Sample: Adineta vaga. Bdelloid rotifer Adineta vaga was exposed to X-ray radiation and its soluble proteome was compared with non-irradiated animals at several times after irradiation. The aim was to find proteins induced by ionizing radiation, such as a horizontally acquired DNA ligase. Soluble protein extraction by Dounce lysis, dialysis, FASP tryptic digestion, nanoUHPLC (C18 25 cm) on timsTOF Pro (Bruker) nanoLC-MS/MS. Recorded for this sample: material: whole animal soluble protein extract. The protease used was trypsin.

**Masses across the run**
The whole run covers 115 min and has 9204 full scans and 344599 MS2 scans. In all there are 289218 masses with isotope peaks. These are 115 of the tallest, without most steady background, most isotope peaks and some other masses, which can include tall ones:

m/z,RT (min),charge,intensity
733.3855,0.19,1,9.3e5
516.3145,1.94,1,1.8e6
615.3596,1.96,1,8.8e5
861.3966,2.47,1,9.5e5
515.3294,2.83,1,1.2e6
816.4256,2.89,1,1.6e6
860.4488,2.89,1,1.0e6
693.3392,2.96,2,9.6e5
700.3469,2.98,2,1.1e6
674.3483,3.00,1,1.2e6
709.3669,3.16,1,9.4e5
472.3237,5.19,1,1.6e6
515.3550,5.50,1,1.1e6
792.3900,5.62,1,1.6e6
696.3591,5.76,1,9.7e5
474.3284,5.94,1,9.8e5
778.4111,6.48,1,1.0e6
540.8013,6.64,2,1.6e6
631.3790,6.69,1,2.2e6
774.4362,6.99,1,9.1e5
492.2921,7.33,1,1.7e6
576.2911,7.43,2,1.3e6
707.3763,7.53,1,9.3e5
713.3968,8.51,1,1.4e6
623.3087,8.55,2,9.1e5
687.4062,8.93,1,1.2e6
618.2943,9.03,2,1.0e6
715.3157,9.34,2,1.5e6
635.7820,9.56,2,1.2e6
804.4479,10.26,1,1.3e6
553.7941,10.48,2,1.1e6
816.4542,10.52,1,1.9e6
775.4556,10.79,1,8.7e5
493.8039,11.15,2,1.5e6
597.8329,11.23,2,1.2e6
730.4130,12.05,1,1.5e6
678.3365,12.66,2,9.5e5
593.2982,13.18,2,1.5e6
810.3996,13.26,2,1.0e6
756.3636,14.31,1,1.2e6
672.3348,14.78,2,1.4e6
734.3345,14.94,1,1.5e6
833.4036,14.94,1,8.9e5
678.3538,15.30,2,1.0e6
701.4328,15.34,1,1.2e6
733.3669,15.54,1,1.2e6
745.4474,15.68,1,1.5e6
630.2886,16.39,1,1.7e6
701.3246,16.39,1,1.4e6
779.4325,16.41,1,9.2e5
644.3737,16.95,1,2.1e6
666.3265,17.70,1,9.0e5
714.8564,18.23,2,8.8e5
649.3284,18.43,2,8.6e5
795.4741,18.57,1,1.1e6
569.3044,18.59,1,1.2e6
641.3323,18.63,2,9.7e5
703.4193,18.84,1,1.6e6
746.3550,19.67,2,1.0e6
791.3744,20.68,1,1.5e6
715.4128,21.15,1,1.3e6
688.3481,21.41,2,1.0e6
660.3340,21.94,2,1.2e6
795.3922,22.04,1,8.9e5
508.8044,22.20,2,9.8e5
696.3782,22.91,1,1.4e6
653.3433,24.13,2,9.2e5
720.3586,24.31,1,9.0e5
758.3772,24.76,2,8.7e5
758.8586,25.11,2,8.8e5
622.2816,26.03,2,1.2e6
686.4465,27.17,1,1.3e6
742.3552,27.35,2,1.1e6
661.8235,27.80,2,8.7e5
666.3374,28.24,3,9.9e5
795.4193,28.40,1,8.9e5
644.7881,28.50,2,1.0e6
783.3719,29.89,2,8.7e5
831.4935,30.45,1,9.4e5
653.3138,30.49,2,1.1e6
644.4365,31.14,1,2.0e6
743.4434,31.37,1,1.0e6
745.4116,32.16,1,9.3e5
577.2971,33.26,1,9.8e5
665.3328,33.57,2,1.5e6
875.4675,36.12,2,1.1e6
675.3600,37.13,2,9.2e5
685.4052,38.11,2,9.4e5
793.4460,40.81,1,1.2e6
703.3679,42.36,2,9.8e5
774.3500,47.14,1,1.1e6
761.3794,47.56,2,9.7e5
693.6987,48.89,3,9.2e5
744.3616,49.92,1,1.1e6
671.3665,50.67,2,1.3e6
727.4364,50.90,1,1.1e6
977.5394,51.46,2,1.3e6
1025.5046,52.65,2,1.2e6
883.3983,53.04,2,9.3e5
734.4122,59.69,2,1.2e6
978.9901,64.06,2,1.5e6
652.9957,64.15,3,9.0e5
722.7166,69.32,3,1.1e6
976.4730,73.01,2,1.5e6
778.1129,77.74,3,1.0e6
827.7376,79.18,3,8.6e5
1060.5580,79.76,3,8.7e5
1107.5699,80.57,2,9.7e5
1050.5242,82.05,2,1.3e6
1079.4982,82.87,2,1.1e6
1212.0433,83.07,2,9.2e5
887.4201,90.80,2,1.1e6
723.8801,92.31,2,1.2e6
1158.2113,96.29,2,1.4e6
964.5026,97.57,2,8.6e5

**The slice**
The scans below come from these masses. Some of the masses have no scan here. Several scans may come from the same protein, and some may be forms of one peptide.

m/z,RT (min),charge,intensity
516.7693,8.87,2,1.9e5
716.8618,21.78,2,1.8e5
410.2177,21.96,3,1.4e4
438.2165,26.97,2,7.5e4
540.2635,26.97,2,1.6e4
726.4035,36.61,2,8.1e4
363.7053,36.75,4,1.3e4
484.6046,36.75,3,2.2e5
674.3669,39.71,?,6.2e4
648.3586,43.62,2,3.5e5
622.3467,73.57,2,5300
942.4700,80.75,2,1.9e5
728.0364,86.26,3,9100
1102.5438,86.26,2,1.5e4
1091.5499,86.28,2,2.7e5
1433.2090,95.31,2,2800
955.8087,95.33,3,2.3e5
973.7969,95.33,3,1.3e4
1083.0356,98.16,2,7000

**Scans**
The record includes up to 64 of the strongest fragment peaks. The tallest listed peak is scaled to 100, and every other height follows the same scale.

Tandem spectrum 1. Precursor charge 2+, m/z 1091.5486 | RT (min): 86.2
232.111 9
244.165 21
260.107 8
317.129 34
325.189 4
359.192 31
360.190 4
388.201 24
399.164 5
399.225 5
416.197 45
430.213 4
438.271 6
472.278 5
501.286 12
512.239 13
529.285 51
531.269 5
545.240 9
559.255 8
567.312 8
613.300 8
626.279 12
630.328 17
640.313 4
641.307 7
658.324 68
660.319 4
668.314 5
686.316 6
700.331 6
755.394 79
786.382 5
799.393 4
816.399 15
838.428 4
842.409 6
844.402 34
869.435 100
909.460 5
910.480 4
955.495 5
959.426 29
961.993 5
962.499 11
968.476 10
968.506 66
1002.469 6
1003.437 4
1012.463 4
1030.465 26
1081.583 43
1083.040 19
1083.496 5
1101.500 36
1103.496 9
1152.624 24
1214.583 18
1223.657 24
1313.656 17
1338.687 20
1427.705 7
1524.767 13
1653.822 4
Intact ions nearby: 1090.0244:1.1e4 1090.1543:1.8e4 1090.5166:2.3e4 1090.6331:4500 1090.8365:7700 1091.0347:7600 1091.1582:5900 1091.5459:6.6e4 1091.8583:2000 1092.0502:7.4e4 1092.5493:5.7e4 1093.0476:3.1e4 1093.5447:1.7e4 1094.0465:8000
Matched peaks: 244.165 -> y2, 359.192 -> y3, 472.278 -> y4, 755.394 -> y7, 869.435 -> y8, 968.506 -> y9, 1081.583 -> y10, 1152.624 -> y11, 1223.657 -> y12, 1338.687 -> y13, 961.993 -> y18++, 260.107 -> b2, 317.129 -> b3, 416.197 -> b4, 529.285 -> b5, 658.324 -> b6, 844.402 -> b7, 959.426 -> b8, 1030.465 -> b9, 1101.500 -> b10, 1214.583 -> b11, 1313.656 -> b12, 1427.705 -> b13, 1524.767 -> b14, 641.307 -> y6-NH3, 640.313 -> b6-H2O, 1012.463 -> b9-H2O, 1083.496 -> b10-H2O, 232.111 -> a2, 388.201 -> a4, 501.286 -> a5, 630.328 -> a6, 1002.469 -> a9, 1083.040 -> precursor-NH3++, 399.225 -> internal GVLE, 512.239 -> internal PEGID
Interpretation: C[Carbamidomethyl]VGVLEWDAAIVNPEGIDPK
Reliability: 99%
Lower-ranked matches: none close

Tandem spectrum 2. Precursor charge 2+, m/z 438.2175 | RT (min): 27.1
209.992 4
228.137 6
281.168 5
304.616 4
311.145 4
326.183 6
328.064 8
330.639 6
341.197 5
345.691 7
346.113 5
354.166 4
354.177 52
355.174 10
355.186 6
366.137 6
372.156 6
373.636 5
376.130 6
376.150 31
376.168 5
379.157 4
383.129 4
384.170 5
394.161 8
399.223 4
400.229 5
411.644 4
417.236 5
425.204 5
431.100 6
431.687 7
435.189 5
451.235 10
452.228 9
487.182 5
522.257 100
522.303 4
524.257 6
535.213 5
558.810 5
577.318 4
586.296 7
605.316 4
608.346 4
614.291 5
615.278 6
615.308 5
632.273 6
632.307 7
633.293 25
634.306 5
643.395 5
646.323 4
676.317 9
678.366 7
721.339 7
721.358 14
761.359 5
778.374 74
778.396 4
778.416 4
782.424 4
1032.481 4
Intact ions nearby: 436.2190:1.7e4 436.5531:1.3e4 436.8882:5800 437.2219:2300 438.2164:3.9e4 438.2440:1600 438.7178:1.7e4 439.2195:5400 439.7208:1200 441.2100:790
Matched peaks: 425.204 -> y3, 522.257 -> y4, 721.358 -> y6, 778.374 -> y7, 354.177 -> b4, 451.235 -> b5, 614.291 -> b6, 632.307 -> y5-H2O, 633.293 -> y5-NH3, 761.359 -> y7-NH3, 326.183 -> a4, 586.296 -> a6, 376.150 -> internal PYD
Interpretation: PGAQPYDK
Reliability: 98%
Lower-ranked matches: none close

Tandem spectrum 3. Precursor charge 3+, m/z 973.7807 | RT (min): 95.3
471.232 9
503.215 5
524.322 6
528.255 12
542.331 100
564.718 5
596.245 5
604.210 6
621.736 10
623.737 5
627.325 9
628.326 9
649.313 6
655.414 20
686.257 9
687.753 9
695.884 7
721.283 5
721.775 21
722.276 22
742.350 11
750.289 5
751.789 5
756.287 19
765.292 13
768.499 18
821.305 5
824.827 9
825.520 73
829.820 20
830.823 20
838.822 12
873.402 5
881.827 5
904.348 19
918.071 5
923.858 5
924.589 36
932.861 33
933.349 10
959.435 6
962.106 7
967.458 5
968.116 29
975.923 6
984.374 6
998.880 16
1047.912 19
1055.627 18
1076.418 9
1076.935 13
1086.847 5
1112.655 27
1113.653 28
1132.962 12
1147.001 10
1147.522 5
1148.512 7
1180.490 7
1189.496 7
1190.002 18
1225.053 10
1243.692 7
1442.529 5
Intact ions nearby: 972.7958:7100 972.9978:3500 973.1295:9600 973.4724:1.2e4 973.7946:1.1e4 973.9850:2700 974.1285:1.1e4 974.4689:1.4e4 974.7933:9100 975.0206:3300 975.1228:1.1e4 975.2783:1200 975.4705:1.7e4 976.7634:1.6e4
Matched peaks: 542.331 -> y6, 655.414 -> y7, 768.499 -> y8, 825.520 -> y9, 924.589 -> y10, 1055.627 -> y11, 1112.655 -> y12, 1147.001 -> y22++, 1225.053 -> y24++, 471.232 -> b4, 528.255 -> b5, 627.325 -> b6, 742.350 -> b7, 830.823 -> b15++, 904.348 -> b16++, 932.861 -> b17++, 1047.912 -> b19++, 1076.418 -> b20++, 1132.962 -> b21++, 1189.496 -> b22++, 923.858 -> b17-H2O++, 1180.490 -> b22-H2O++, 968.116 -> precursor-NH3+++, 1113.653 -> y12 isotope, 1190.002 -> b22++ isotope
Interpretation: GLYHGVDNFANEASFM[Oxidation]GMVGLLPGLAGK + a calcium ion in place of two protons (+37.947 Da) (site open)
Reliability: 40%
Lower-ranked matches: none close

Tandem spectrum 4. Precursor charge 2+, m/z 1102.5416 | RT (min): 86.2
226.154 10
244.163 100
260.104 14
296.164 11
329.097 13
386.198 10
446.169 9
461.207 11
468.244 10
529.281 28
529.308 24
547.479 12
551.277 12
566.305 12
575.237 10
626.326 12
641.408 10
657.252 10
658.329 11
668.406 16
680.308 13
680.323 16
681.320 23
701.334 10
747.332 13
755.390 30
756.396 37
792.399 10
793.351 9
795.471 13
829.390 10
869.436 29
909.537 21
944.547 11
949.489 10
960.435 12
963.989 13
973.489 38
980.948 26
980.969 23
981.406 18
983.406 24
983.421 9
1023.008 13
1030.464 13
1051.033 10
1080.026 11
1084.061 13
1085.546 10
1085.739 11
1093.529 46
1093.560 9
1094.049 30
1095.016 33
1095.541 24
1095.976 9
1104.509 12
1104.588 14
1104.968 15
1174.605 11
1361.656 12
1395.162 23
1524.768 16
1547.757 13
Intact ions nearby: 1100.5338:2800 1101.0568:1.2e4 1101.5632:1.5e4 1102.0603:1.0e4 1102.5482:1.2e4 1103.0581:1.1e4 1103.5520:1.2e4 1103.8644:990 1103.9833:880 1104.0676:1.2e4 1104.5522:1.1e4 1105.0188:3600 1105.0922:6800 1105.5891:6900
Matched peaks: 244.163 -> y2, 551.277 -> y5, 680.323 -> y6, 1174.605 -> y11, 260.104 -> b2, 529.281 -> b5, 658.329 -> b6, 1030.464 -> b9, 1524.768 -> b14, 226.154 -> y2-H2O, 1085.546 -> y10-H2O, 829.390 -> y15-H2O++, 963.989 -> y18-H2O++, 1093.529 -> precursor-H2O++
Interpretation: C[Carbamidomethyl]VGVLEWDAAIVNPEGIDPK with a sodium ion in place of a proton (+21.982 Da) (unlocalised)
Reliability: 40%
Lower-ranked matches: none close

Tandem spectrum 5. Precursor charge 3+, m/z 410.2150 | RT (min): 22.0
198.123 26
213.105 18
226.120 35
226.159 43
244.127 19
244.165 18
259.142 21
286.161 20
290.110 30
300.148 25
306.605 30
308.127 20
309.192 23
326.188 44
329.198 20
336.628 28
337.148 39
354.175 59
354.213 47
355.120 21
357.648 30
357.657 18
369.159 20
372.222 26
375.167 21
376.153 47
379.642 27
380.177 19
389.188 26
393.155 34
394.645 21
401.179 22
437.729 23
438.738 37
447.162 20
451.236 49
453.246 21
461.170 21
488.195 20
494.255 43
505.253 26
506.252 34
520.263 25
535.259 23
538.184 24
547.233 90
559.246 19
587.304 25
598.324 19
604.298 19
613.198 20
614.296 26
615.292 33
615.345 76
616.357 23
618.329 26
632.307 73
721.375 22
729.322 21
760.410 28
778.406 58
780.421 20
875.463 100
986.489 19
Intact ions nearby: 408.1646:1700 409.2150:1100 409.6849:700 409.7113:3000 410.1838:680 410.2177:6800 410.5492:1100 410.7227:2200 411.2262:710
Against scan 2, the neutral mass is about 353.20 Da heavier. Recurring here: that scan's b4, b5 and b6. Shifted by that mass: that scan's y3 to 778.406 (y6 here), y4 to 875.463 (y7 here).
Matched peaks: 244.165 -> y2, 372.222 -> y3, 615.345 -> y5, 778.406 -> y6, 875.463 -> y7, 226.120 -> b3, 354.175 -> b4, 451.236 -> b5, 614.296 -> b6, 729.322 -> b7, 354.213 -> y3-H2O, 598.324 -> y5-NH3, 760.410 -> y6-H2O, 986.489 -> y8-NH3, 337.148 -> b4-NH3, 198.123 -> a3, 376.153 -> internal PYD, 632.307 -> internal PYDKQ
Interpretation: PGAQPYDKQPK
Reliability: 99%
Lower-ranked matches: none close

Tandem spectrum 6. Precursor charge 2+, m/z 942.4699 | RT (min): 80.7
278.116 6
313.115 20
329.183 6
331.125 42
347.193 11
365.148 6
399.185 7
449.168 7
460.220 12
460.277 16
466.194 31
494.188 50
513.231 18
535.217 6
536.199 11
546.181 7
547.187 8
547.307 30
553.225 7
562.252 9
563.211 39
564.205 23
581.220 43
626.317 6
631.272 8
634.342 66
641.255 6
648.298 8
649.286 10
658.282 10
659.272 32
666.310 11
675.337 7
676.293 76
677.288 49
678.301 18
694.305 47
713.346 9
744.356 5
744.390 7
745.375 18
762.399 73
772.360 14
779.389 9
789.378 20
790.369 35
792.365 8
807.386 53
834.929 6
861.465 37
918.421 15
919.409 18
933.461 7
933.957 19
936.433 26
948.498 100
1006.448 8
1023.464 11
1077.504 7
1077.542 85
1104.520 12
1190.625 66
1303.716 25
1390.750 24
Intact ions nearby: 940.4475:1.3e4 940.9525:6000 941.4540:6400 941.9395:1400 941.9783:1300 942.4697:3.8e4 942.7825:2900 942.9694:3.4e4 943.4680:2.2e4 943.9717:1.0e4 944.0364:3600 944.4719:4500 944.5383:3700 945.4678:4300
Matched peaks: 347.193 -> y3, 460.277 -> y4, 547.307 -> y5, 634.342 -> y6, 762.399 -> y7, 861.465 -> y8, 948.498 -> y9, 1077.542 -> y10, 1190.625 -> y11, 1303.716 -> y12, 1390.750 -> y13, 331.125 -> b3, 494.188 -> b4, 581.220 -> b5, 694.305 -> b6, 807.386 -> b7, 936.433 -> b8, 1023.464 -> b9, 329.183 -> y3-H2O, 744.390 -> y7-H2O, 745.375 -> y7-NH3, 313.115 -> b3-H2O, 563.211 -> b5-H2O, 676.293 -> b6-H2O, 789.378 -> b7-H2O, 790.369 -> b7-NH3, 918.421 -> b8-H2O, 919.409 -> b8-NH3, 1104.520 -> b10-H2O, 466.194 -> a4, 553.225 -> a5, 666.310 -> a6, 779.389 -> a7, 933.461 -> precursor-H2O++, 933.957 -> precursor-NH3++, 278.116 -> internal NY, 365.148 -> internal NYS
Interpretation: DTNYSLLESVQSSLEAK
Reliability: 99%
Lower-ranked matches: none close

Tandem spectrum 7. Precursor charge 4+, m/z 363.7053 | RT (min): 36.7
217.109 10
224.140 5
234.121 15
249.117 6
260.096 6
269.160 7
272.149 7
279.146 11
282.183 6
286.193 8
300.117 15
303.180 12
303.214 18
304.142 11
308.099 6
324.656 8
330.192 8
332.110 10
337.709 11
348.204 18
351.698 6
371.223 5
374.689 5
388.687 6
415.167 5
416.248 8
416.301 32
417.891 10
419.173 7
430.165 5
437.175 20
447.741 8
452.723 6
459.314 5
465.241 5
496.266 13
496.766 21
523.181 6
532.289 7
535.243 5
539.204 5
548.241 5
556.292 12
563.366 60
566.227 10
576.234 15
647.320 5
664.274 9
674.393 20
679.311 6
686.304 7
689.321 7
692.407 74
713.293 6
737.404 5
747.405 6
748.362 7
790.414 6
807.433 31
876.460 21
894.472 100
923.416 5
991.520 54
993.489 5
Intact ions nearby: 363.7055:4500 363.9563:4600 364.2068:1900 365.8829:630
Matched peaks: 303.214 -> y2, 416.301 -> y3, 563.366 -> y4, 282.183 -> y4++, 692.407 -> y5, 807.433 -> y6, 894.472 -> y7, 447.741 -> y7++, 991.520 -> y8, 496.266 -> y8++, 674.393 -> y5-H2O, 337.709 -> y5-H2O++, 790.414 -> y6-NH3, 876.460 -> y7-H2O, 300.117 -> internal PSD, 332.110 -> internal SDE, 348.204 -> internal PIH, 437.175 -> internal HPSD, 532.289 -> internal PIHPS, 576.234 -> internal PSDEF
Interpretation: IPIHPSDEFLKR
Reliability: 98%
Lower-ranked matches: none close

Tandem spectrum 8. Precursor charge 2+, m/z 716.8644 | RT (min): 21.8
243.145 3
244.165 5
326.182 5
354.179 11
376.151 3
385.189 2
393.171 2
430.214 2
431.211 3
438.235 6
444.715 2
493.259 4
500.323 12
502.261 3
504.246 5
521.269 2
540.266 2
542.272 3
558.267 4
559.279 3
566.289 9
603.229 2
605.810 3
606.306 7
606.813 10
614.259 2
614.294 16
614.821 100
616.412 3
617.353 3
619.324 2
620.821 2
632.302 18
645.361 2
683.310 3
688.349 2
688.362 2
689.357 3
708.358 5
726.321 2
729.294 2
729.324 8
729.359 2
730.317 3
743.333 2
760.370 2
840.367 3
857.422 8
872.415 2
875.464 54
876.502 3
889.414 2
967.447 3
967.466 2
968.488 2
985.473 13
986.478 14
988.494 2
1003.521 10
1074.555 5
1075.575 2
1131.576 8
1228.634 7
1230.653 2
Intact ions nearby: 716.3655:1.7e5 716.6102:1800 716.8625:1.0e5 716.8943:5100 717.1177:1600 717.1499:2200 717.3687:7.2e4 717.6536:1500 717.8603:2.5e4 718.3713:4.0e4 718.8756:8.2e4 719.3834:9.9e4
Against scan 5, the neutral mass is about 204.09 Da heavier. Recurring here: scan 5's y2 and y7. Shifted by that mass: that scan's b3 to 430.214 (b5 here), b4 to 558.267 (b6 here).
Matched peaks: 244.165 -> y2, 500.323 -> y4, 875.464 -> y7, 438.235 -> y7++, 1003.521 -> y8, 502.261 -> y8++, 1074.555 -> y9, 1131.576 -> y10, 566.289 -> y10++, 1228.634 -> y11, 614.821 -> y11++, 688.349 -> y12++, 430.214 -> b5, 558.267 -> b6, 986.478 -> y8-NH3, 493.259 -> y8-H2O++, 605.810 -> y11-H2O++, 606.306 -> y11-NH3++, 540.266 -> b6-H2O, 708.358 -> precursor-NH3++, 354.179 -> internal PGAQ, 376.151 -> internal PYD, 504.246 -> internal PYDK, 614.294 -> internal PGAQPY, 632.302 -> internal PYDKQ, 729.359 -> internal PYDKQP, 606.813 -> y11-NH3++ isotope
Interpretation: GFPGAQPYDKQPK
Reliability: 99%
Lower-ranked matches: none close

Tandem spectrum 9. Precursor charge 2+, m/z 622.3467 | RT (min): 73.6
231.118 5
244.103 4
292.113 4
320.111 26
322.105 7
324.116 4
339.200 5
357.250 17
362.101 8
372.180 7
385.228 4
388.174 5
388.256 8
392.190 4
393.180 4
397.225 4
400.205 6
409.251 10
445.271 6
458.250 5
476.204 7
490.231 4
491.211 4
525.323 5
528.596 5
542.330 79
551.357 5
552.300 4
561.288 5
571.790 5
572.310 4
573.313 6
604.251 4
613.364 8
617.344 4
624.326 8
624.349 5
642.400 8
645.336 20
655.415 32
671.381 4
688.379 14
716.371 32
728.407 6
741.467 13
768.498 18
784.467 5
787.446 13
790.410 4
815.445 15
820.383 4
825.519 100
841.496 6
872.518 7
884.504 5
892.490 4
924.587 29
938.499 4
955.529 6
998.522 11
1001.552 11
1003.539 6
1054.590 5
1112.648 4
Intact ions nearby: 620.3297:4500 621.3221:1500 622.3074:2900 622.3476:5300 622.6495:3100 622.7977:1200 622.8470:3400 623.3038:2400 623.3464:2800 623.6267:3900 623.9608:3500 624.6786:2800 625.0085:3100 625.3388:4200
Matched peaks: 388.256 -> y4, 445.271 -> y5, 542.330 -> y6, 655.415 -> y7, 768.498 -> y8, 825.519 -> y9, 924.587 -> y10, 1112.648 -> y12, 320.111 -> b3, 476.204 -> b5, 292.113 -> a3, 231.118 -> internal MV, 339.200 -> internal PGLA
Interpretation: MGMVGLLPGLAGK
Reliability: 99%
Lower-ranked matches: none close

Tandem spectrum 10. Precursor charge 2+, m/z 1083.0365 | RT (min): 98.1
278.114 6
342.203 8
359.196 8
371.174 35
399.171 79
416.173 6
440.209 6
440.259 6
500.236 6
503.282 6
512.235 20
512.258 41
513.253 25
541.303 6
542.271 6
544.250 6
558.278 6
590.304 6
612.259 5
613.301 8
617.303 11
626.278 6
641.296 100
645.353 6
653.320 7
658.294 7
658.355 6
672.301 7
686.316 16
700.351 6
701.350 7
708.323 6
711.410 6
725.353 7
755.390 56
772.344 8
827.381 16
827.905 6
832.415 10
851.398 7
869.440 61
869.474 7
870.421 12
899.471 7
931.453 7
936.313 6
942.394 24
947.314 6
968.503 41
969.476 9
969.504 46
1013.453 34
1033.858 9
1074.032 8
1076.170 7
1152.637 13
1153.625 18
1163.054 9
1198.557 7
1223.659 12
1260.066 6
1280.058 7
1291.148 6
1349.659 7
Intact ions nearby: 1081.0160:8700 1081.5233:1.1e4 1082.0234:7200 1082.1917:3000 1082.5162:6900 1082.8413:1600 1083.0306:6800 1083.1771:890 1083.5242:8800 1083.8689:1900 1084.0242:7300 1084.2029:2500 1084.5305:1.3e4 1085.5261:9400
Compared with scan 1, this peptide measures about 17.02 Da lighter. The peaks in common include that scan's y3, y7, y8, y9, y11 and y12. Shifted by that mass: that scan's b4 to 399.171, b5 to 512.258, b6 to 641.296, b7 to 827.381, b8 to 942.394.
Matched peaks: 359.196 -> y3, 755.390 -> y7, 869.440 -> y8, 968.503 -> y9, 541.303 -> y10++, 1152.637 -> y11, 1223.659 -> y12, 399.171 -> b4, 512.258 -> b5, 641.296 -> b6, 827.381 -> b7, 942.394 -> b8, 1013.453 -> b9, 371.174 -> a4, 613.301 -> a6, 1074.032 -> precursor-H2O++, 342.203 -> internal VLE, 512.235 -> internal PEGID, 969.504 -> y9 isotope
Interpretation: C[Pyro-carbamidomethyl]VGVLEWDAAIVNPEGIDPK
Reliability: 70%
Lower-ranked matches: none close

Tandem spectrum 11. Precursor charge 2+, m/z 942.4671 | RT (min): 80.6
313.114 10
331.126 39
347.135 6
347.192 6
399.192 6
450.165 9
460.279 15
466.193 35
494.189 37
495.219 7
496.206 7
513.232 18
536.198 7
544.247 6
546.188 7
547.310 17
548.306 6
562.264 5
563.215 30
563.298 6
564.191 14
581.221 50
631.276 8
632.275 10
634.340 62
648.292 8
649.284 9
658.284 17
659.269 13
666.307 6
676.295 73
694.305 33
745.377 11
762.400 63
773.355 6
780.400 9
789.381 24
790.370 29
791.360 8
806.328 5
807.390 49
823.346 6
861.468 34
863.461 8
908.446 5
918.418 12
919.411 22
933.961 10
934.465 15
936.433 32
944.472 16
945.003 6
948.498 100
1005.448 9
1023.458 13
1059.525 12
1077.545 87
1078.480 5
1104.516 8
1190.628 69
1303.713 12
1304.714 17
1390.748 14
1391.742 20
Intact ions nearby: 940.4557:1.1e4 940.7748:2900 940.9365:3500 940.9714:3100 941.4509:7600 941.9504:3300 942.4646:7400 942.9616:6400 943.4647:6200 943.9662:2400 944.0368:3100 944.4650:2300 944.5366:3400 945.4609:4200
Same precursor as scan 6 and at about the same time. Recurring here: scan 6's y6, y7, y8, y9, y10, y11, y12 and y13.
Matched peaks: 347.192 -> y3, 460.279 -> y4, 547.310 -> y5, 634.340 -> y6, 762.400 -> y7, 861.468 -> y8, 948.498 -> y9, 1077.545 -> y10, 1190.628 -> y11, 1303.713 -> y12, 1390.748 -> y13, 331.126 -> b3, 494.189 -> b4, 581.221 -> b5, 694.305 -> b6, 807.390 -> b7, 936.433 -> b8, 1023.458 -> b9, 745.377 -> y7-NH3, 1059.525 -> y10-H2O, 313.114 -> b3-H2O, 563.215 -> b5-H2O, 564.191 -> b5-NH3, 676.295 -> b6-H2O, 789.381 -> b7-H2O, 790.370 -> b7-NH3, 918.418 -> b8-H2O, 919.411 -> b8-NH3, 1005.448 -> b9-H2O, 1104.516 -> b10-H2O, 466.193 -> a4, 666.307 -> a6, 933.961 -> precursor-NH3++, 934.465 -> precursor-NH3++ isotope, 1304.714 -> y12 isotope, 1391.742 -> y13 isotope
Interpretation: DTNYSLLESVQSSLEAK
Reliability: 99%
Lower-ranked matches: none close

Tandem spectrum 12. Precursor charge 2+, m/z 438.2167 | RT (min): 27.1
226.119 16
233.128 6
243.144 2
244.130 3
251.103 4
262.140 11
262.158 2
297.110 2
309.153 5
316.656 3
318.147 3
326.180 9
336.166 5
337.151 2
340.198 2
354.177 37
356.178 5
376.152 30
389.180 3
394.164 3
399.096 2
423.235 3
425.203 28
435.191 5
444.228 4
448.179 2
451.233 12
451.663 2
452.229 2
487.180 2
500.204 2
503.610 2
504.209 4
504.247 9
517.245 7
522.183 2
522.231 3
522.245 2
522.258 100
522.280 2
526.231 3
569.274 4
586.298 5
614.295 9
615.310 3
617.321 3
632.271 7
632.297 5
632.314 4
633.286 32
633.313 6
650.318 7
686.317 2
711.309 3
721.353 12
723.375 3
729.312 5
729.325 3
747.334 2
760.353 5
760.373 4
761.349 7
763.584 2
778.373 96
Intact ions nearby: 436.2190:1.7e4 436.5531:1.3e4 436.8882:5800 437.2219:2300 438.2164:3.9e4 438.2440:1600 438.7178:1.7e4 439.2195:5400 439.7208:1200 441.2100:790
The same precursor as scan 2 and at about the same time. Recurring here: scan 2's b4, b5, b6, y3, y4, y6 and y7.
Matched peaks: 262.140 -> y2, 425.203 -> y3, 522.258 -> y4, 650.318 -> y5, 721.353 -> y6, 778.373 -> y7, 226.119 -> b3, 354.177 -> b4, 451.233 -> b5, 614.295 -> b6, 729.325 -> b7, 244.130 -> y2-H2O, 504.247 -> y4-H2O, 632.297 -> y5-H2O, 633.286 -> y5-NH3, 316.656 -> y5-H2O++, 761.349 -> y7-NH3, 336.166 -> b4-H2O, 337.151 -> b4-NH3, 711.309 -> b7-H2O, 326.180 -> a4, 423.235 -> a5, 586.298 -> a6, 376.152 -> internal PYD, 389.180 -> internal QPY, 504.209 -> internal QPYD
Interpretation: PGAQPYDK
Reliability: 99%
Lower-ranked matches: none close

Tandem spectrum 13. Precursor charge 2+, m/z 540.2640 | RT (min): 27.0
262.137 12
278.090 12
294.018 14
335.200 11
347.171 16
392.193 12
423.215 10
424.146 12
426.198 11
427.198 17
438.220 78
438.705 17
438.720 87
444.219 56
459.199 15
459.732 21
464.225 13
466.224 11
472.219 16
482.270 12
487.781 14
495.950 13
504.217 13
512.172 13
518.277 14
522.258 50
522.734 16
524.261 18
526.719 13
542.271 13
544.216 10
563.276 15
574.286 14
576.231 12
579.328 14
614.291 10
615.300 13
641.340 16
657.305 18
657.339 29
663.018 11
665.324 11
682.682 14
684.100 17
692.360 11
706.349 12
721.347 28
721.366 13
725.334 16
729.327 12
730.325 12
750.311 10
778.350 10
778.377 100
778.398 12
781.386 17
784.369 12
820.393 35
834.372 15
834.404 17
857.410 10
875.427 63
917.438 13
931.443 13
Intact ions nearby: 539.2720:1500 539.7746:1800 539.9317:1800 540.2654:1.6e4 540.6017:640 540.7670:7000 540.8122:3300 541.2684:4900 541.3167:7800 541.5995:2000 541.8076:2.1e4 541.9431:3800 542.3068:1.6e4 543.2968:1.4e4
Compared with scan 2, this peptide measures about 204.09 Da heavier. The peaks in common include that scan's y4, y6 and y7.
Matched peaks: 262.137 -> y2, 522.258 -> y4, 721.347 -> y6, 778.377 -> y7, 875.427 -> y8, 438.220 -> y8++, 857.410 -> y8-H2O, 614.291 -> internal PGAQPY, 438.720 -> y8++ isotope
Interpretation: GFPGAQPYDK
Reliability: 99%
Lower-ranked matches: none close

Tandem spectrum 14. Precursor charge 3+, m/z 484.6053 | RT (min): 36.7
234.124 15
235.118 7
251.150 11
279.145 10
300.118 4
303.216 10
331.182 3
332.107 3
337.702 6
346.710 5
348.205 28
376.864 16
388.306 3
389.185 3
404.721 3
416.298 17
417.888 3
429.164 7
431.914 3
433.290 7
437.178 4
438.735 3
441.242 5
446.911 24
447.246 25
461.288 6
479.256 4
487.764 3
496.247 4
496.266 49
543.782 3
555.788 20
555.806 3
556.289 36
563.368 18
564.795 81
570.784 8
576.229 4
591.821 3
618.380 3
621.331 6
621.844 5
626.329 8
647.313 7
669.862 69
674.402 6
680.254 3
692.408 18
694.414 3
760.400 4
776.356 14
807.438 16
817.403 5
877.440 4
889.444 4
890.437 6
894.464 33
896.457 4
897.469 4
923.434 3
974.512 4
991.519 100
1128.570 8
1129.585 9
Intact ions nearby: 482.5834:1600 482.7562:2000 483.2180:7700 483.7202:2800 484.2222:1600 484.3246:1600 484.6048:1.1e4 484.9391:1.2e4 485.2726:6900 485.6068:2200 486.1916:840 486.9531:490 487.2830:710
The same neutral mass as scan 7, in a different charge state and at about the same time. Shared peaks include that scan's y2, y3, y4, y5, y6, y7, y8 and y8++.
Matched peaks: 303.216 -> y2, 416.298 -> y3, 563.368 -> y4, 692.408 -> y5, 346.710 -> y5++, 807.438 -> y6, 894.464 -> y7, 991.519 -> y8, 496.266 -> y8++, 1128.570 -> y9, 564.795 -> y9++, 376.864 -> y9+++, 621.331 -> y10++, 669.862 -> y11++, 446.911 -> y11+++, 461.288 -> b4, 760.400 -> b7, 889.444 -> b8, 674.402 -> y5-H2O, 337.702 -> y5-H2O++, 877.440 -> y7-NH3, 438.735 -> y7-H2O++, 555.788 -> y9-H2O++, 556.289 -> y9-NH3++, 433.290 -> a4, 235.118 -> internal HP, 251.150 -> internal IH, 300.118 -> internal PSD, 332.107 -> internal SDE, 348.205 -> internal PIH, 429.164 -> internal PSDE, 437.178 -> internal HPSD, 576.229 -> internal PSDEF, 647.313 -> internal PIHPSD, 447.246 -> y11+++ isotope
Interpretation: IPIHPSDEFLKR
Reliability: 99%
Lower-ranked matches: none close

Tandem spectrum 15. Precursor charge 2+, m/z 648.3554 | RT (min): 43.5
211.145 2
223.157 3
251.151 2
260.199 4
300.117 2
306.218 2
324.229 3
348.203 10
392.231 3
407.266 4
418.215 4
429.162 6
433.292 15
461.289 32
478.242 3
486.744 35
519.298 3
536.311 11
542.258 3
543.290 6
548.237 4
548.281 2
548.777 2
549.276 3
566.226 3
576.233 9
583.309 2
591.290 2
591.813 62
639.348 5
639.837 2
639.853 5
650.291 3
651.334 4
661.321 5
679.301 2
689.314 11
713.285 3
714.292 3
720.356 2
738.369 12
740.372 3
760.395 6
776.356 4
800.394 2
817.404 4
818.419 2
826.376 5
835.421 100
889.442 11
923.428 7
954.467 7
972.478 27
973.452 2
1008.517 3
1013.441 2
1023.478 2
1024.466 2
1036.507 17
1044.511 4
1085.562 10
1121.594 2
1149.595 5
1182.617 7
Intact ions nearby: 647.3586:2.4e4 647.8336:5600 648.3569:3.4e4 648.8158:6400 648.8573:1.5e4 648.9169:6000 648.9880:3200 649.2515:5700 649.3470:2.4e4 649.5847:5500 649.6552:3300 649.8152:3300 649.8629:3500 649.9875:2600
Against scan 7, the neutral mass is about 156.10 Da lighter. Moved by the same mass: that scan's y3 to 260.199 (y2 here), y4 to 407.266 (y3 here), y5 to 536.311 (y4 here), y6 to 651.334 (y5 here), y7 to 738.369 (y6 here).
Matched peaks: 260.199 -> y2, 407.266 -> y3, 536.311 -> y4, 651.334 -> y5, 738.369 -> y6, 835.421 -> y7, 418.215 -> y7++, 972.478 -> y8, 486.744 -> y8++, 1085.562 -> y9, 543.290 -> y9++, 1182.617 -> y10, 591.813 -> y10++, 211.145 -> b2, 324.229 -> b3, 461.289 -> b4, 760.395 -> b7, 889.442 -> b8, 1036.507 -> b9, 1149.595 -> b10, 720.356 -> y6-H2O, 817.404 -> y7-H2O, 954.467 -> y8-H2O, 306.218 -> b3-H2O, 433.292 -> a4, 1008.517 -> a9, 1121.594 -> a10, 639.348 -> precursor-H2O++, 639.837 -> precursor-NH3++, 223.157 -> internal IH-CO, 251.151 -> internal IH, 348.203 -> internal PIH, 429.162 -> internal PSDE, 576.233 -> internal PSDEF, 689.314 -> internal PSDEFL, 639.853 -> precursor-H2O++ isotope
Interpretation: IPIHPSDEFLK
Reliability: 99%
Lower-ranked matches: none close

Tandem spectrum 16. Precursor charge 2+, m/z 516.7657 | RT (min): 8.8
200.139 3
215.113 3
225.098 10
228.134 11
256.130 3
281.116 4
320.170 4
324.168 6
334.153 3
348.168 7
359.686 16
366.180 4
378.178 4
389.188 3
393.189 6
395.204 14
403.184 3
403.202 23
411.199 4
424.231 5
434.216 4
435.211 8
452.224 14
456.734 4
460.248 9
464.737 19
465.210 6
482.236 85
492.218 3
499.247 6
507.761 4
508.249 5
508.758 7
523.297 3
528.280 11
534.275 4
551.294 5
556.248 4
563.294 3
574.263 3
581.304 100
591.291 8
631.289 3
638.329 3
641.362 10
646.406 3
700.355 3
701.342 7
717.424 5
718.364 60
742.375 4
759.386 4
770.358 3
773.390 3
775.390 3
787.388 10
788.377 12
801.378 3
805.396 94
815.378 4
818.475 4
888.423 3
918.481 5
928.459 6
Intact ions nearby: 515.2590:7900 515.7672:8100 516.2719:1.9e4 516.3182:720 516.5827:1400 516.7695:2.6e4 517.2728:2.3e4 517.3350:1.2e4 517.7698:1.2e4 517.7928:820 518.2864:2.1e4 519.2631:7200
Matched peaks: 395.204 -> y3, 482.236 -> y4, 581.304 -> y5, 718.364 -> y6, 359.686 -> y6++, 805.396 -> y7, 403.202 -> y7++, 918.481 -> y8, 228.134 -> b2, 452.224 -> b4, 551.294 -> b5, 638.329 -> b6, 215.113 -> y2-NH3, 378.178 -> y3-NH3, 465.210 -> y4-NH3, 563.294 -> y5-H2O, 700.355 -> y6-H2O, 701.342 -> y6-NH3, 787.388 -> y7-H2O, 788.377 -> y7-NH3, 434.216 -> b4-H2O, 200.139 -> a2, 424.231 -> a4, 523.297 -> a5, 507.761 -> precursor-H2O++, 508.249 -> precursor-NH3++, 225.098 -> internal SH, 324.168 -> internal SHV, 411.199 -> internal SHVS
Interpretation: NLSHVSYGR
Reliability: 99%
Lower-ranked matches: none close

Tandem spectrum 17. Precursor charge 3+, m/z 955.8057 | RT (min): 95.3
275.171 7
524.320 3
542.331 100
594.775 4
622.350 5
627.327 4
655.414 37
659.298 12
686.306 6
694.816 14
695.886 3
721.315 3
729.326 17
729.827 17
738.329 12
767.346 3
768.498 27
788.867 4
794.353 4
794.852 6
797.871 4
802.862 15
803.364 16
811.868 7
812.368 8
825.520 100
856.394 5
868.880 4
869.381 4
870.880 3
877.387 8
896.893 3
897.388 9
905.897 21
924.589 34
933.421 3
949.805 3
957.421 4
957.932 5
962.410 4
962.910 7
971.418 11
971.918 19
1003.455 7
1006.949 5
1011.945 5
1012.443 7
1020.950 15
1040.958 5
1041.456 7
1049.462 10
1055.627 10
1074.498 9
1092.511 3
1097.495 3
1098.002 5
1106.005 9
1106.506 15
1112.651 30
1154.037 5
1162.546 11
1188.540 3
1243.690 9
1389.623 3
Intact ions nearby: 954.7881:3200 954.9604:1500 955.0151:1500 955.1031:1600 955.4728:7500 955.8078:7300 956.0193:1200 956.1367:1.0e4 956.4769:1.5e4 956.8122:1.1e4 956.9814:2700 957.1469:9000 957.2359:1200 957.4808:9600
Against scan 9, this peptide measures about 1621.72 Da heavier. Recurring here: that scan's y6, y7, y8, y9, y10 and y12.
Matched peaks: 275.171 -> y3, 542.331 -> y6, 655.414 -> y7, 768.498 -> y8, 825.520 -> y9, 924.589 -> y10, 1055.627 -> y11, 1112.651 -> y12, 1243.690 -> y13, 622.350 -> y13++, 695.886 -> y14++, 627.327 -> b6, 856.394 -> b8, 1003.455 -> b9, 1074.498 -> b10, 1188.540 -> b11, 594.775 -> b11++, 659.298 -> b12++, 694.816 -> b13++, 738.329 -> b14++, 811.868 -> b15++, 877.387 -> b16++, 905.897 -> b17++, 971.418 -> b18++, 1020.950 -> b19++, 1049.462 -> b20++, 1106.005 -> b21++, 1162.546 -> b22++, 686.306 -> b13-NH3++, 729.326 -> b14-H2O++, 802.862 -> b15-H2O++, 868.880 -> b16-NH3++, 896.893 -> b17-H2O++, 897.388 -> b17-NH3++, 962.410 -> b18-H2O++, 962.910 -> b18-NH3++, 1011.945 -> b19-H2O++, 1012.443 -> b19-NH3++, 1097.495 -> b21-NH3++, 1154.037 -> b22-NH3++, 949.805 -> precursor-H2O+++, 729.827 -> b14-H2O++ isotope, 803.364 -> b15-H2O++ isotope, 812.368 -> b15++ isotope, 869.381 -> b16-NH3++ isotope, 971.918 -> b18++ isotope, 1098.002 -> b21-NH3++ isotope, 1106.506 -> b21++ isotope
Interpretation: GLYHGVDNFANEASFMGMVGLLPGLAGK
Reliability: 99%
Lower-ranked matches: none close

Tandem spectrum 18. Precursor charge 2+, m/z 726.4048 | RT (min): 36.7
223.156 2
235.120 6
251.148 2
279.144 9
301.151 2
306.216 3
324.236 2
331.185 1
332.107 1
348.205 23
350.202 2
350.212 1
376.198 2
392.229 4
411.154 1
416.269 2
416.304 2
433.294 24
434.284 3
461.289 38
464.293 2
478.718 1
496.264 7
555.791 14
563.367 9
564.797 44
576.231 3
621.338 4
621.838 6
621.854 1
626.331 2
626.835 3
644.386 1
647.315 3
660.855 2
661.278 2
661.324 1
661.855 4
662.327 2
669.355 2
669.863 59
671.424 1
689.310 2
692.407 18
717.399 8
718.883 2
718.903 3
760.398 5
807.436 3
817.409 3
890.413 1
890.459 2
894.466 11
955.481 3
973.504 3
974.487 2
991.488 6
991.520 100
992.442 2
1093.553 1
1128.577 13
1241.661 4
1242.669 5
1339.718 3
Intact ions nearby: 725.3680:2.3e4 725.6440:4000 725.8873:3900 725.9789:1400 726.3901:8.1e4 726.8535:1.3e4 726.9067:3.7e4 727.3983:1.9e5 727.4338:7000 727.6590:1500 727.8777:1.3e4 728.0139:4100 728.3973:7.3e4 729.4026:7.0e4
Same neutral mass as scan 14, in a different charge state and at about the same time. The peaks in common include scan 14's y6, y7, y8, y8++, y9, y9++, y10++ and y11++.
Matched peaks: 416.304 -> y3, 563.367 -> y4, 692.407 -> y5, 807.436 -> y6, 894.466 -> y7, 991.520 -> y8, 496.264 -> y8++, 1128.577 -> y9, 564.797 -> y9++, 1241.661 -> y10, 621.338 -> y10++, 669.863 -> y11++, 461.289 -> b4, 760.398 -> b7, 973.504 -> y8-H2O, 974.487 -> y8-NH3, 555.791 -> y9-H2O++, 660.855 -> y11-H2O++, 306.216 -> b3-H2O, 433.294 -> a4, 717.399 -> precursor-H2O++, 223.156 -> internal IH-CO, 235.120 -> internal HP, 251.148 -> internal IH, 332.107 -> internal SDE, 348.205 -> internal PIH, 576.231 -> internal PSDEF, 647.315 -> internal PIHPSD, 689.310 -> internal PSDEFL, 621.838 -> y10++ isotope, 1242.669 -> y10 isotope
Interpretation: IPIHPSDEFLKR
Reliability: 99%
Lower-ranked matches: none close

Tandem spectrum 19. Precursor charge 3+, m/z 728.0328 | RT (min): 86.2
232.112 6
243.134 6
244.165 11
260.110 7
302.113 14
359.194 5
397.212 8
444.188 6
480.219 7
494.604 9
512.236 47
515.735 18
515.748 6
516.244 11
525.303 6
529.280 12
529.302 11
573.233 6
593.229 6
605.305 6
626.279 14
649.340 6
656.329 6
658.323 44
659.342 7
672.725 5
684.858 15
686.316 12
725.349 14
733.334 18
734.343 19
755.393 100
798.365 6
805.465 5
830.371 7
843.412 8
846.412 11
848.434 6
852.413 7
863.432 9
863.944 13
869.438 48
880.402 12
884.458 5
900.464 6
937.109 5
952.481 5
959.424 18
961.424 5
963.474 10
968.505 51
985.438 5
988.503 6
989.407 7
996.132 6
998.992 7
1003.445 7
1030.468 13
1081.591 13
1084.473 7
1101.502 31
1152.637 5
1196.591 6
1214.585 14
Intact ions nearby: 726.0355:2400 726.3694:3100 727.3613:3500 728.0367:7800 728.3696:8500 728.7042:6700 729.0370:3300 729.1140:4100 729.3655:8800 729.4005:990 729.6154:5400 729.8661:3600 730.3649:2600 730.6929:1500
The same neutral mass as scan 1, in a different charge state and at about the same time. Shared peaks include scan 1's b11, y2, y3, y7, y8, y9, y10 and y11.
Matched peaks: 244.165 -> y2, 359.194 -> y3, 529.302 -> y5, 755.393 -> y7, 869.438 -> y8, 968.505 -> y9, 1081.591 -> y10, 1152.637 -> y11, 260.110 -> b2, 529.280 -> b5, 658.323 -> b6, 959.424 -> b8, 1030.468 -> b9, 1101.502 -> b10, 1214.585 -> b11, 852.413 -> y8-NH3, 1196.591 -> b11-H2O, 232.112 -> a2, 243.134 -> internal LE, 302.113 -> internal WD, 397.212 -> internal PEGI, 444.188 -> internal WDAA, 512.236 -> internal PEGID
Interpretation: C[Carbamidomethyl]VGVLEWDAAIVNPEGIDPK
Reliability: 99%
Lower-ranked matches: none close

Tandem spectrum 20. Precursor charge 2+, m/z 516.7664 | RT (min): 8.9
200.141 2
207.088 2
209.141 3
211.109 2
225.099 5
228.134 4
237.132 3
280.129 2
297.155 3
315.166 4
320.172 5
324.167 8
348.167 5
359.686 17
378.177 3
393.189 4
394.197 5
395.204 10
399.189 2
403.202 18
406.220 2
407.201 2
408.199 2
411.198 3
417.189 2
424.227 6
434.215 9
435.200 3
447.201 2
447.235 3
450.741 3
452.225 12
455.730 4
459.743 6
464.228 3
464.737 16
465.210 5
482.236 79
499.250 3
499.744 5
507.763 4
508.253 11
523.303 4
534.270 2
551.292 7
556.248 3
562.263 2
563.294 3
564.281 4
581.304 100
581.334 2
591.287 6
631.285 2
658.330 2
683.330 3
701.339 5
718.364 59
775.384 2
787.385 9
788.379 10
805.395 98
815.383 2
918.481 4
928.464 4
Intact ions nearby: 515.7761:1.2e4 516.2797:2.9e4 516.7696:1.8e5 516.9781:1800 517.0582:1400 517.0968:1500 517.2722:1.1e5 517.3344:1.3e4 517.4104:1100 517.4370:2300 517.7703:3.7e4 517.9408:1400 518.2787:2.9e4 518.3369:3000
The same precursor as scan 16 and at about the same time. The peaks in common include that scan's y3, y4, y5, y6, y6++, y7, y7++ and y8.
Matched peaks: 395.204 -> y3, 482.236 -> y4, 581.304 -> y5, 718.364 -> y6, 359.686 -> y6++, 805.395 -> y7, 403.202 -> y7++, 918.481 -> y8, 459.743 -> y8++, 228.134 -> b2, 315.166 -> b3, 452.225 -> b4, 551.292 -> b5, 378.177 -> y3-NH3, 464.228 -> y4-H2O, 465.210 -> y4-NH3, 563.294 -> y5-H2O, 564.281 -> y5-NH3, 701.339 -> y6-NH3, 787.385 -> y7-H2O, 394.197 -> y7-H2O++, 450.741 -> y8-H2O++, 211.109 -> b2-NH3, 297.155 -> b3-H2O, 434.215 -> b4-H2O, 435.200 -> b4-NH3, 534.270 -> b5-NH3, 200.141 -> a2, 523.303 -> a5, 507.763 -> precursor-H2O++, 508.253 -> precursor-NH3++, 207.088 -> internal SH-H2O, 225.099 -> internal SH, 324.167 -> internal SHV, 411.198 -> internal SHVS
Interpretation: NLSHVSYGR
Reliability: 99%
Lower-ranked matches: none close

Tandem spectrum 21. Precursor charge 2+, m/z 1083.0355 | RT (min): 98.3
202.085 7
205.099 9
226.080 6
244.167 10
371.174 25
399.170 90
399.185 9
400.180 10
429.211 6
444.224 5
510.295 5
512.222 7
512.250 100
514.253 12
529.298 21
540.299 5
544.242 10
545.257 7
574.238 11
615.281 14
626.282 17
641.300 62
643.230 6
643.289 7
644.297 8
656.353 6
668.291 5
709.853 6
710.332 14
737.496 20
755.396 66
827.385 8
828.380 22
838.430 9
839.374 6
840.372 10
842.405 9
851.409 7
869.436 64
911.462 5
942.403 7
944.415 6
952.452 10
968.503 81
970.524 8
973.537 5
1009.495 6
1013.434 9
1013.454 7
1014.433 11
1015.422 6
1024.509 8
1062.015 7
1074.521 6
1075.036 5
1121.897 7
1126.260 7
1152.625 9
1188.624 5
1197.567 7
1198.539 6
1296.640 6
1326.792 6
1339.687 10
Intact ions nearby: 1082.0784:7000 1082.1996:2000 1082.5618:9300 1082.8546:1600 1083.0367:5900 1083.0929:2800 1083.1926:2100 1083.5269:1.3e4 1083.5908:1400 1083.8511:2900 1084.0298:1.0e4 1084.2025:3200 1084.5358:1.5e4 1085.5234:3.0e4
Compared with scan 19, this peptide measures about 17.02 Da lighter. Shared peaks include that scan's y2, y5, y7, y8, y9 and y11. Moved by the same mass: that scan's b5 to 512.250, b6 to 641.300, b8 to 942.403, b9 to 1013.434, b11 to 1197.567.
Matched peaks: 244.167 -> y2, 529.298 -> y5, 755.396 -> y7, 869.436 -> y8, 968.503 -> y9, 1152.625 -> y11, 399.170 -> b4, 512.250 -> b5, 641.300 -> b6, 827.385 -> b7, 942.403 -> b8, 1013.434 -> b9, 1197.567 -> b11, 1296.640 -> b12, 851.409 -> y8-H2O, 371.174 -> a4, 1074.521 -> precursor-NH3++, 429.211 -> internal LEW, 544.242 -> internal LEWD, 1014.433 -> b9 isotope
Interpretation: C[Pyro-carbamidomethyl]VGVLEWDAAIVNPEGIDPK
Reliability: 70%
Lower-ranked matches: none close

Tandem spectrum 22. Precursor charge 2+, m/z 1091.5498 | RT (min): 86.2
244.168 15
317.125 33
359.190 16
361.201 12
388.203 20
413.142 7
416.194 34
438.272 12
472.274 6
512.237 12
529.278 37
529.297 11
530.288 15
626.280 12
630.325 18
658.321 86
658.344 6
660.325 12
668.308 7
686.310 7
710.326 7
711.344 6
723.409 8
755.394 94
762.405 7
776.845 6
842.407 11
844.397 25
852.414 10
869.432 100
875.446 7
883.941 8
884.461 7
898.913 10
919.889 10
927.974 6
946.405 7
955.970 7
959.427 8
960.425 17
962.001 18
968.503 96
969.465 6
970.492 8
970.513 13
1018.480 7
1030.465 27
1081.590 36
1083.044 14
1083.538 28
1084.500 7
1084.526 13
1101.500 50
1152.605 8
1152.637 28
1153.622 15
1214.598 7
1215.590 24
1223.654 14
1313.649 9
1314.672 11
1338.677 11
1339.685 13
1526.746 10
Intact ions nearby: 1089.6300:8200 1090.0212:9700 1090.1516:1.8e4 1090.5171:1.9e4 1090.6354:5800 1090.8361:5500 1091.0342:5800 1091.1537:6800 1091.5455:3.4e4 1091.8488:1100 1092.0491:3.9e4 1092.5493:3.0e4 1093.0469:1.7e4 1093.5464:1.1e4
The same precursor as scan 1 and at about the same time. Shared peaks include that scan's y7, y8, y9, y10, y11, y12, y13 and y18++.
Matched peaks: 244.168 -> y2, 359.190 -> y3, 472.274 -> y4, 529.297 -> y5, 658.344 -> y6, 755.394 -> y7, 869.432 -> y8, 968.503 -> y9, 1081.590 -> y10, 1152.637 -> y11, 1223.654 -> y12, 1338.677 -> y13, 883.941 -> y16++, 962.001 -> y18++, 317.125 -> b3, 416.194 -> b4, 529.278 -> b5, 658.321 -> b6, 844.397 -> b7, 959.427 -> b8, 1030.465 -> b9, 1101.500 -> b10, 1214.598 -> b11, 1313.649 -> b12, 852.414 -> y8-NH3, 875.446 -> y16-NH3++, 388.203 -> a4, 630.325 -> a6, 1083.044 -> precursor-NH3++, 512.237 -> internal PEGID, 1083.538 -> precursor-NH3++ isotope, 1339.685 -> y13 isotope
Interpretation: C[Carbamidomethyl]VGVLEWDAAIVNPEGIDPK
Reliability: 99%
Lower-ranked matches: none close

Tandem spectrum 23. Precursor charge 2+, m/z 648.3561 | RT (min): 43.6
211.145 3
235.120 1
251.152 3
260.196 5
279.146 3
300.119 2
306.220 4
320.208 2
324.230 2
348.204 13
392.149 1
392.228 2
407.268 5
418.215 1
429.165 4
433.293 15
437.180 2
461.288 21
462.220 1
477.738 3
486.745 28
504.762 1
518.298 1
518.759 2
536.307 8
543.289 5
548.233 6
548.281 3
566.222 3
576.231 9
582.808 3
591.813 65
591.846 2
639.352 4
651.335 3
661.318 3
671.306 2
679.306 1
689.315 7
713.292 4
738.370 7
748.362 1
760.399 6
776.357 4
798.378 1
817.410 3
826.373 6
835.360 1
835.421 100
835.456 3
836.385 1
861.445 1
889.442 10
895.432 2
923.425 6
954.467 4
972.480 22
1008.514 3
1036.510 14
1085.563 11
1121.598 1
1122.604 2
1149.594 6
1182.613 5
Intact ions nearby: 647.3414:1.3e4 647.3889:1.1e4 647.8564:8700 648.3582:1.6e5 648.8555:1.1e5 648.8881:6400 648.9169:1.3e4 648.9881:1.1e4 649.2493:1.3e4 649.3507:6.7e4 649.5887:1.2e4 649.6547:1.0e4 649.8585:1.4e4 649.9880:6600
Same precursor as scan 15 and at about the same time. Shared peaks include that scan's y7, y7++, y8, y8++, y9, y9++, y10 and y10++.
Matched peaks: 260.196 -> y2, 407.268 -> y3, 536.307 -> y4, 651.335 -> y5, 738.370 -> y6, 835.421 -> y7, 418.215 -> y7++, 972.480 -> y8, 486.745 -> y8++, 1085.563 -> y9, 543.289 -> y9++, 1182.613 -> y10, 591.813 -> y10++, 211.145 -> b2, 324.230 -> b3, 461.288 -> b4, 760.399 -> b7, 889.442 -> b8, 1036.510 -> b9, 518.759 -> b9++, 1149.594 -> b10, 518.298 -> y4-H2O, 817.410 -> y7-H2O, 954.467 -> y8-H2O, 477.738 -> y8-H2O++, 582.808 -> y10-H2O++, 306.220 -> b3-H2O, 433.293 -> a4, 861.445 -> a8, 1008.514 -> a9, 1121.598 -> a10, 639.352 -> precursor-H2O++, 235.120 -> internal HP, 251.152 -> internal IH, 300.119 -> internal PSD, 348.204 -> internal PIH, 392.149 -> internal DEF, 429.165 -> internal PSDE, 437.180 -> internal HPSD, 576.231 -> internal PSDEF, 689.315 -> internal PSDEFL
Interpretation: IPIHPSDEFLK
Reliability: 99%
Lower-ranked matches: none close

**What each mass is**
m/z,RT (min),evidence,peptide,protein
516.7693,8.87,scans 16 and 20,NLSHVSYGR,glutamate dehydrogenase [NAD(P)(+)] (A0A813XEH8)
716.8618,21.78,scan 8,GFPGAQPYDKQPK,glutamate dehydrogenase [NAD(P)(+)] (A0A813XEH8)
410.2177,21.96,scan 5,PGAQPYDKQPK,glutamate dehydrogenase [NAD(P)(+)] (A0A813XEH8)
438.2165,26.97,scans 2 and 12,PGAQPYDK,glutamate dehydrogenase [NAD(P)(+)] (A0A813XEH8)
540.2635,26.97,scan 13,GFPGAQPYDK,glutamate dehydrogenase [NAD(P)(+)] (A0A813XEH8)
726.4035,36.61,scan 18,IPIHPSDEFLKR,glutamate dehydrogenase [NAD(P)(+)] (A0A813XEH8)
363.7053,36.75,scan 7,IPIHPSDEFLKR,glutamate dehydrogenase [NAD(P)(+)] (A0A813XEH8)
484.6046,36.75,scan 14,IPIHPSDEFLKR,glutamate dehydrogenase [NAD(P)(+)] (A0A813XEH8)
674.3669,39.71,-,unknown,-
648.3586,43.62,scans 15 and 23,IPIHPSDEFLK,glutamate dehydrogenase [NAD(P)(+)] (A0A813XEH8)
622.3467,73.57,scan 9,MGMVGLLPGLAGK,glutamate dehydrogenase [NAD(P)(+)] (A0A813XEH8)
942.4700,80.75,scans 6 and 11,DTNYSLLESVQSSLEAK,glutamate dehydrogenase [NAD(P)(+)] (A0A813XEH8)
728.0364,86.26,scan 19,C[Carbamidomethyl]VGVLEWDAAIVNPEGIDPK,glutamate dehydrogenase [NAD(P)(+)] (A0A813XEH8)
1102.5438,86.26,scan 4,"C[Carbamidomethyl]VGVLEWDAAIVNPEGIDPK plus a sodium ion in place of a proton (+21.982 Da), site not determined (only a guess)","glutamate dehydrogenase [NAD(P)(+)] (A0A813XEH8), if the peptide is right"
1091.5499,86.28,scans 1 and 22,C[Carbamidomethyl]VGVLEWDAAIVNPEGIDPK,glutamate dehydrogenase [NAD(P)(+)] (A0A813XEH8)
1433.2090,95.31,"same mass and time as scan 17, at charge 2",GLYHGVDNFANEASFMGMVGLLPGLAGK,glutamate dehydrogenase [NAD(P)(+)] (A0A813XEH8)
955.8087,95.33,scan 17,GLYHGVDNFANEASFMGMVGLLPGLAGK,glutamate dehydrogenase [NAD(P)(+)] (A0A813XEH8)
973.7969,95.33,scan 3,"GLYHGVDNFANEASFM[Oxidation]GMVGLLPGLAGK, carrying a calcium ion in place of two protons (+37.947 Da) at an undetermined site (only a guess)","glutamate dehydrogenase [NAD(P)(+)] (A0A813XEH8), if the peptide is right"
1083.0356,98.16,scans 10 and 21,C[Pyro-carbamidomethyl]VGVLEWDAAIVNPEGIDPK (uncertain),"glutamate dehydrogenase [NAD(P)(+)] (A0A813XEH8), if the peptide is right"

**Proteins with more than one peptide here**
- Scans 1, 2, 5, 6, 7, 8, 9, 11, 12, 13, 14, 15, 16, 17, 18, 19, 20, 22 and 23: 11 peptides of glutamate dehydrogenase [NAD(P)(+)] (EDS130_LOCUS8213, A0A813XEH8, Adineta ricciae). These scans cover residues 255-282, 307-326, 340-352, 429-437, 445-461 and 469-480 of its 543 residues. Scans 3, 4, 10 and 21 may belong here too.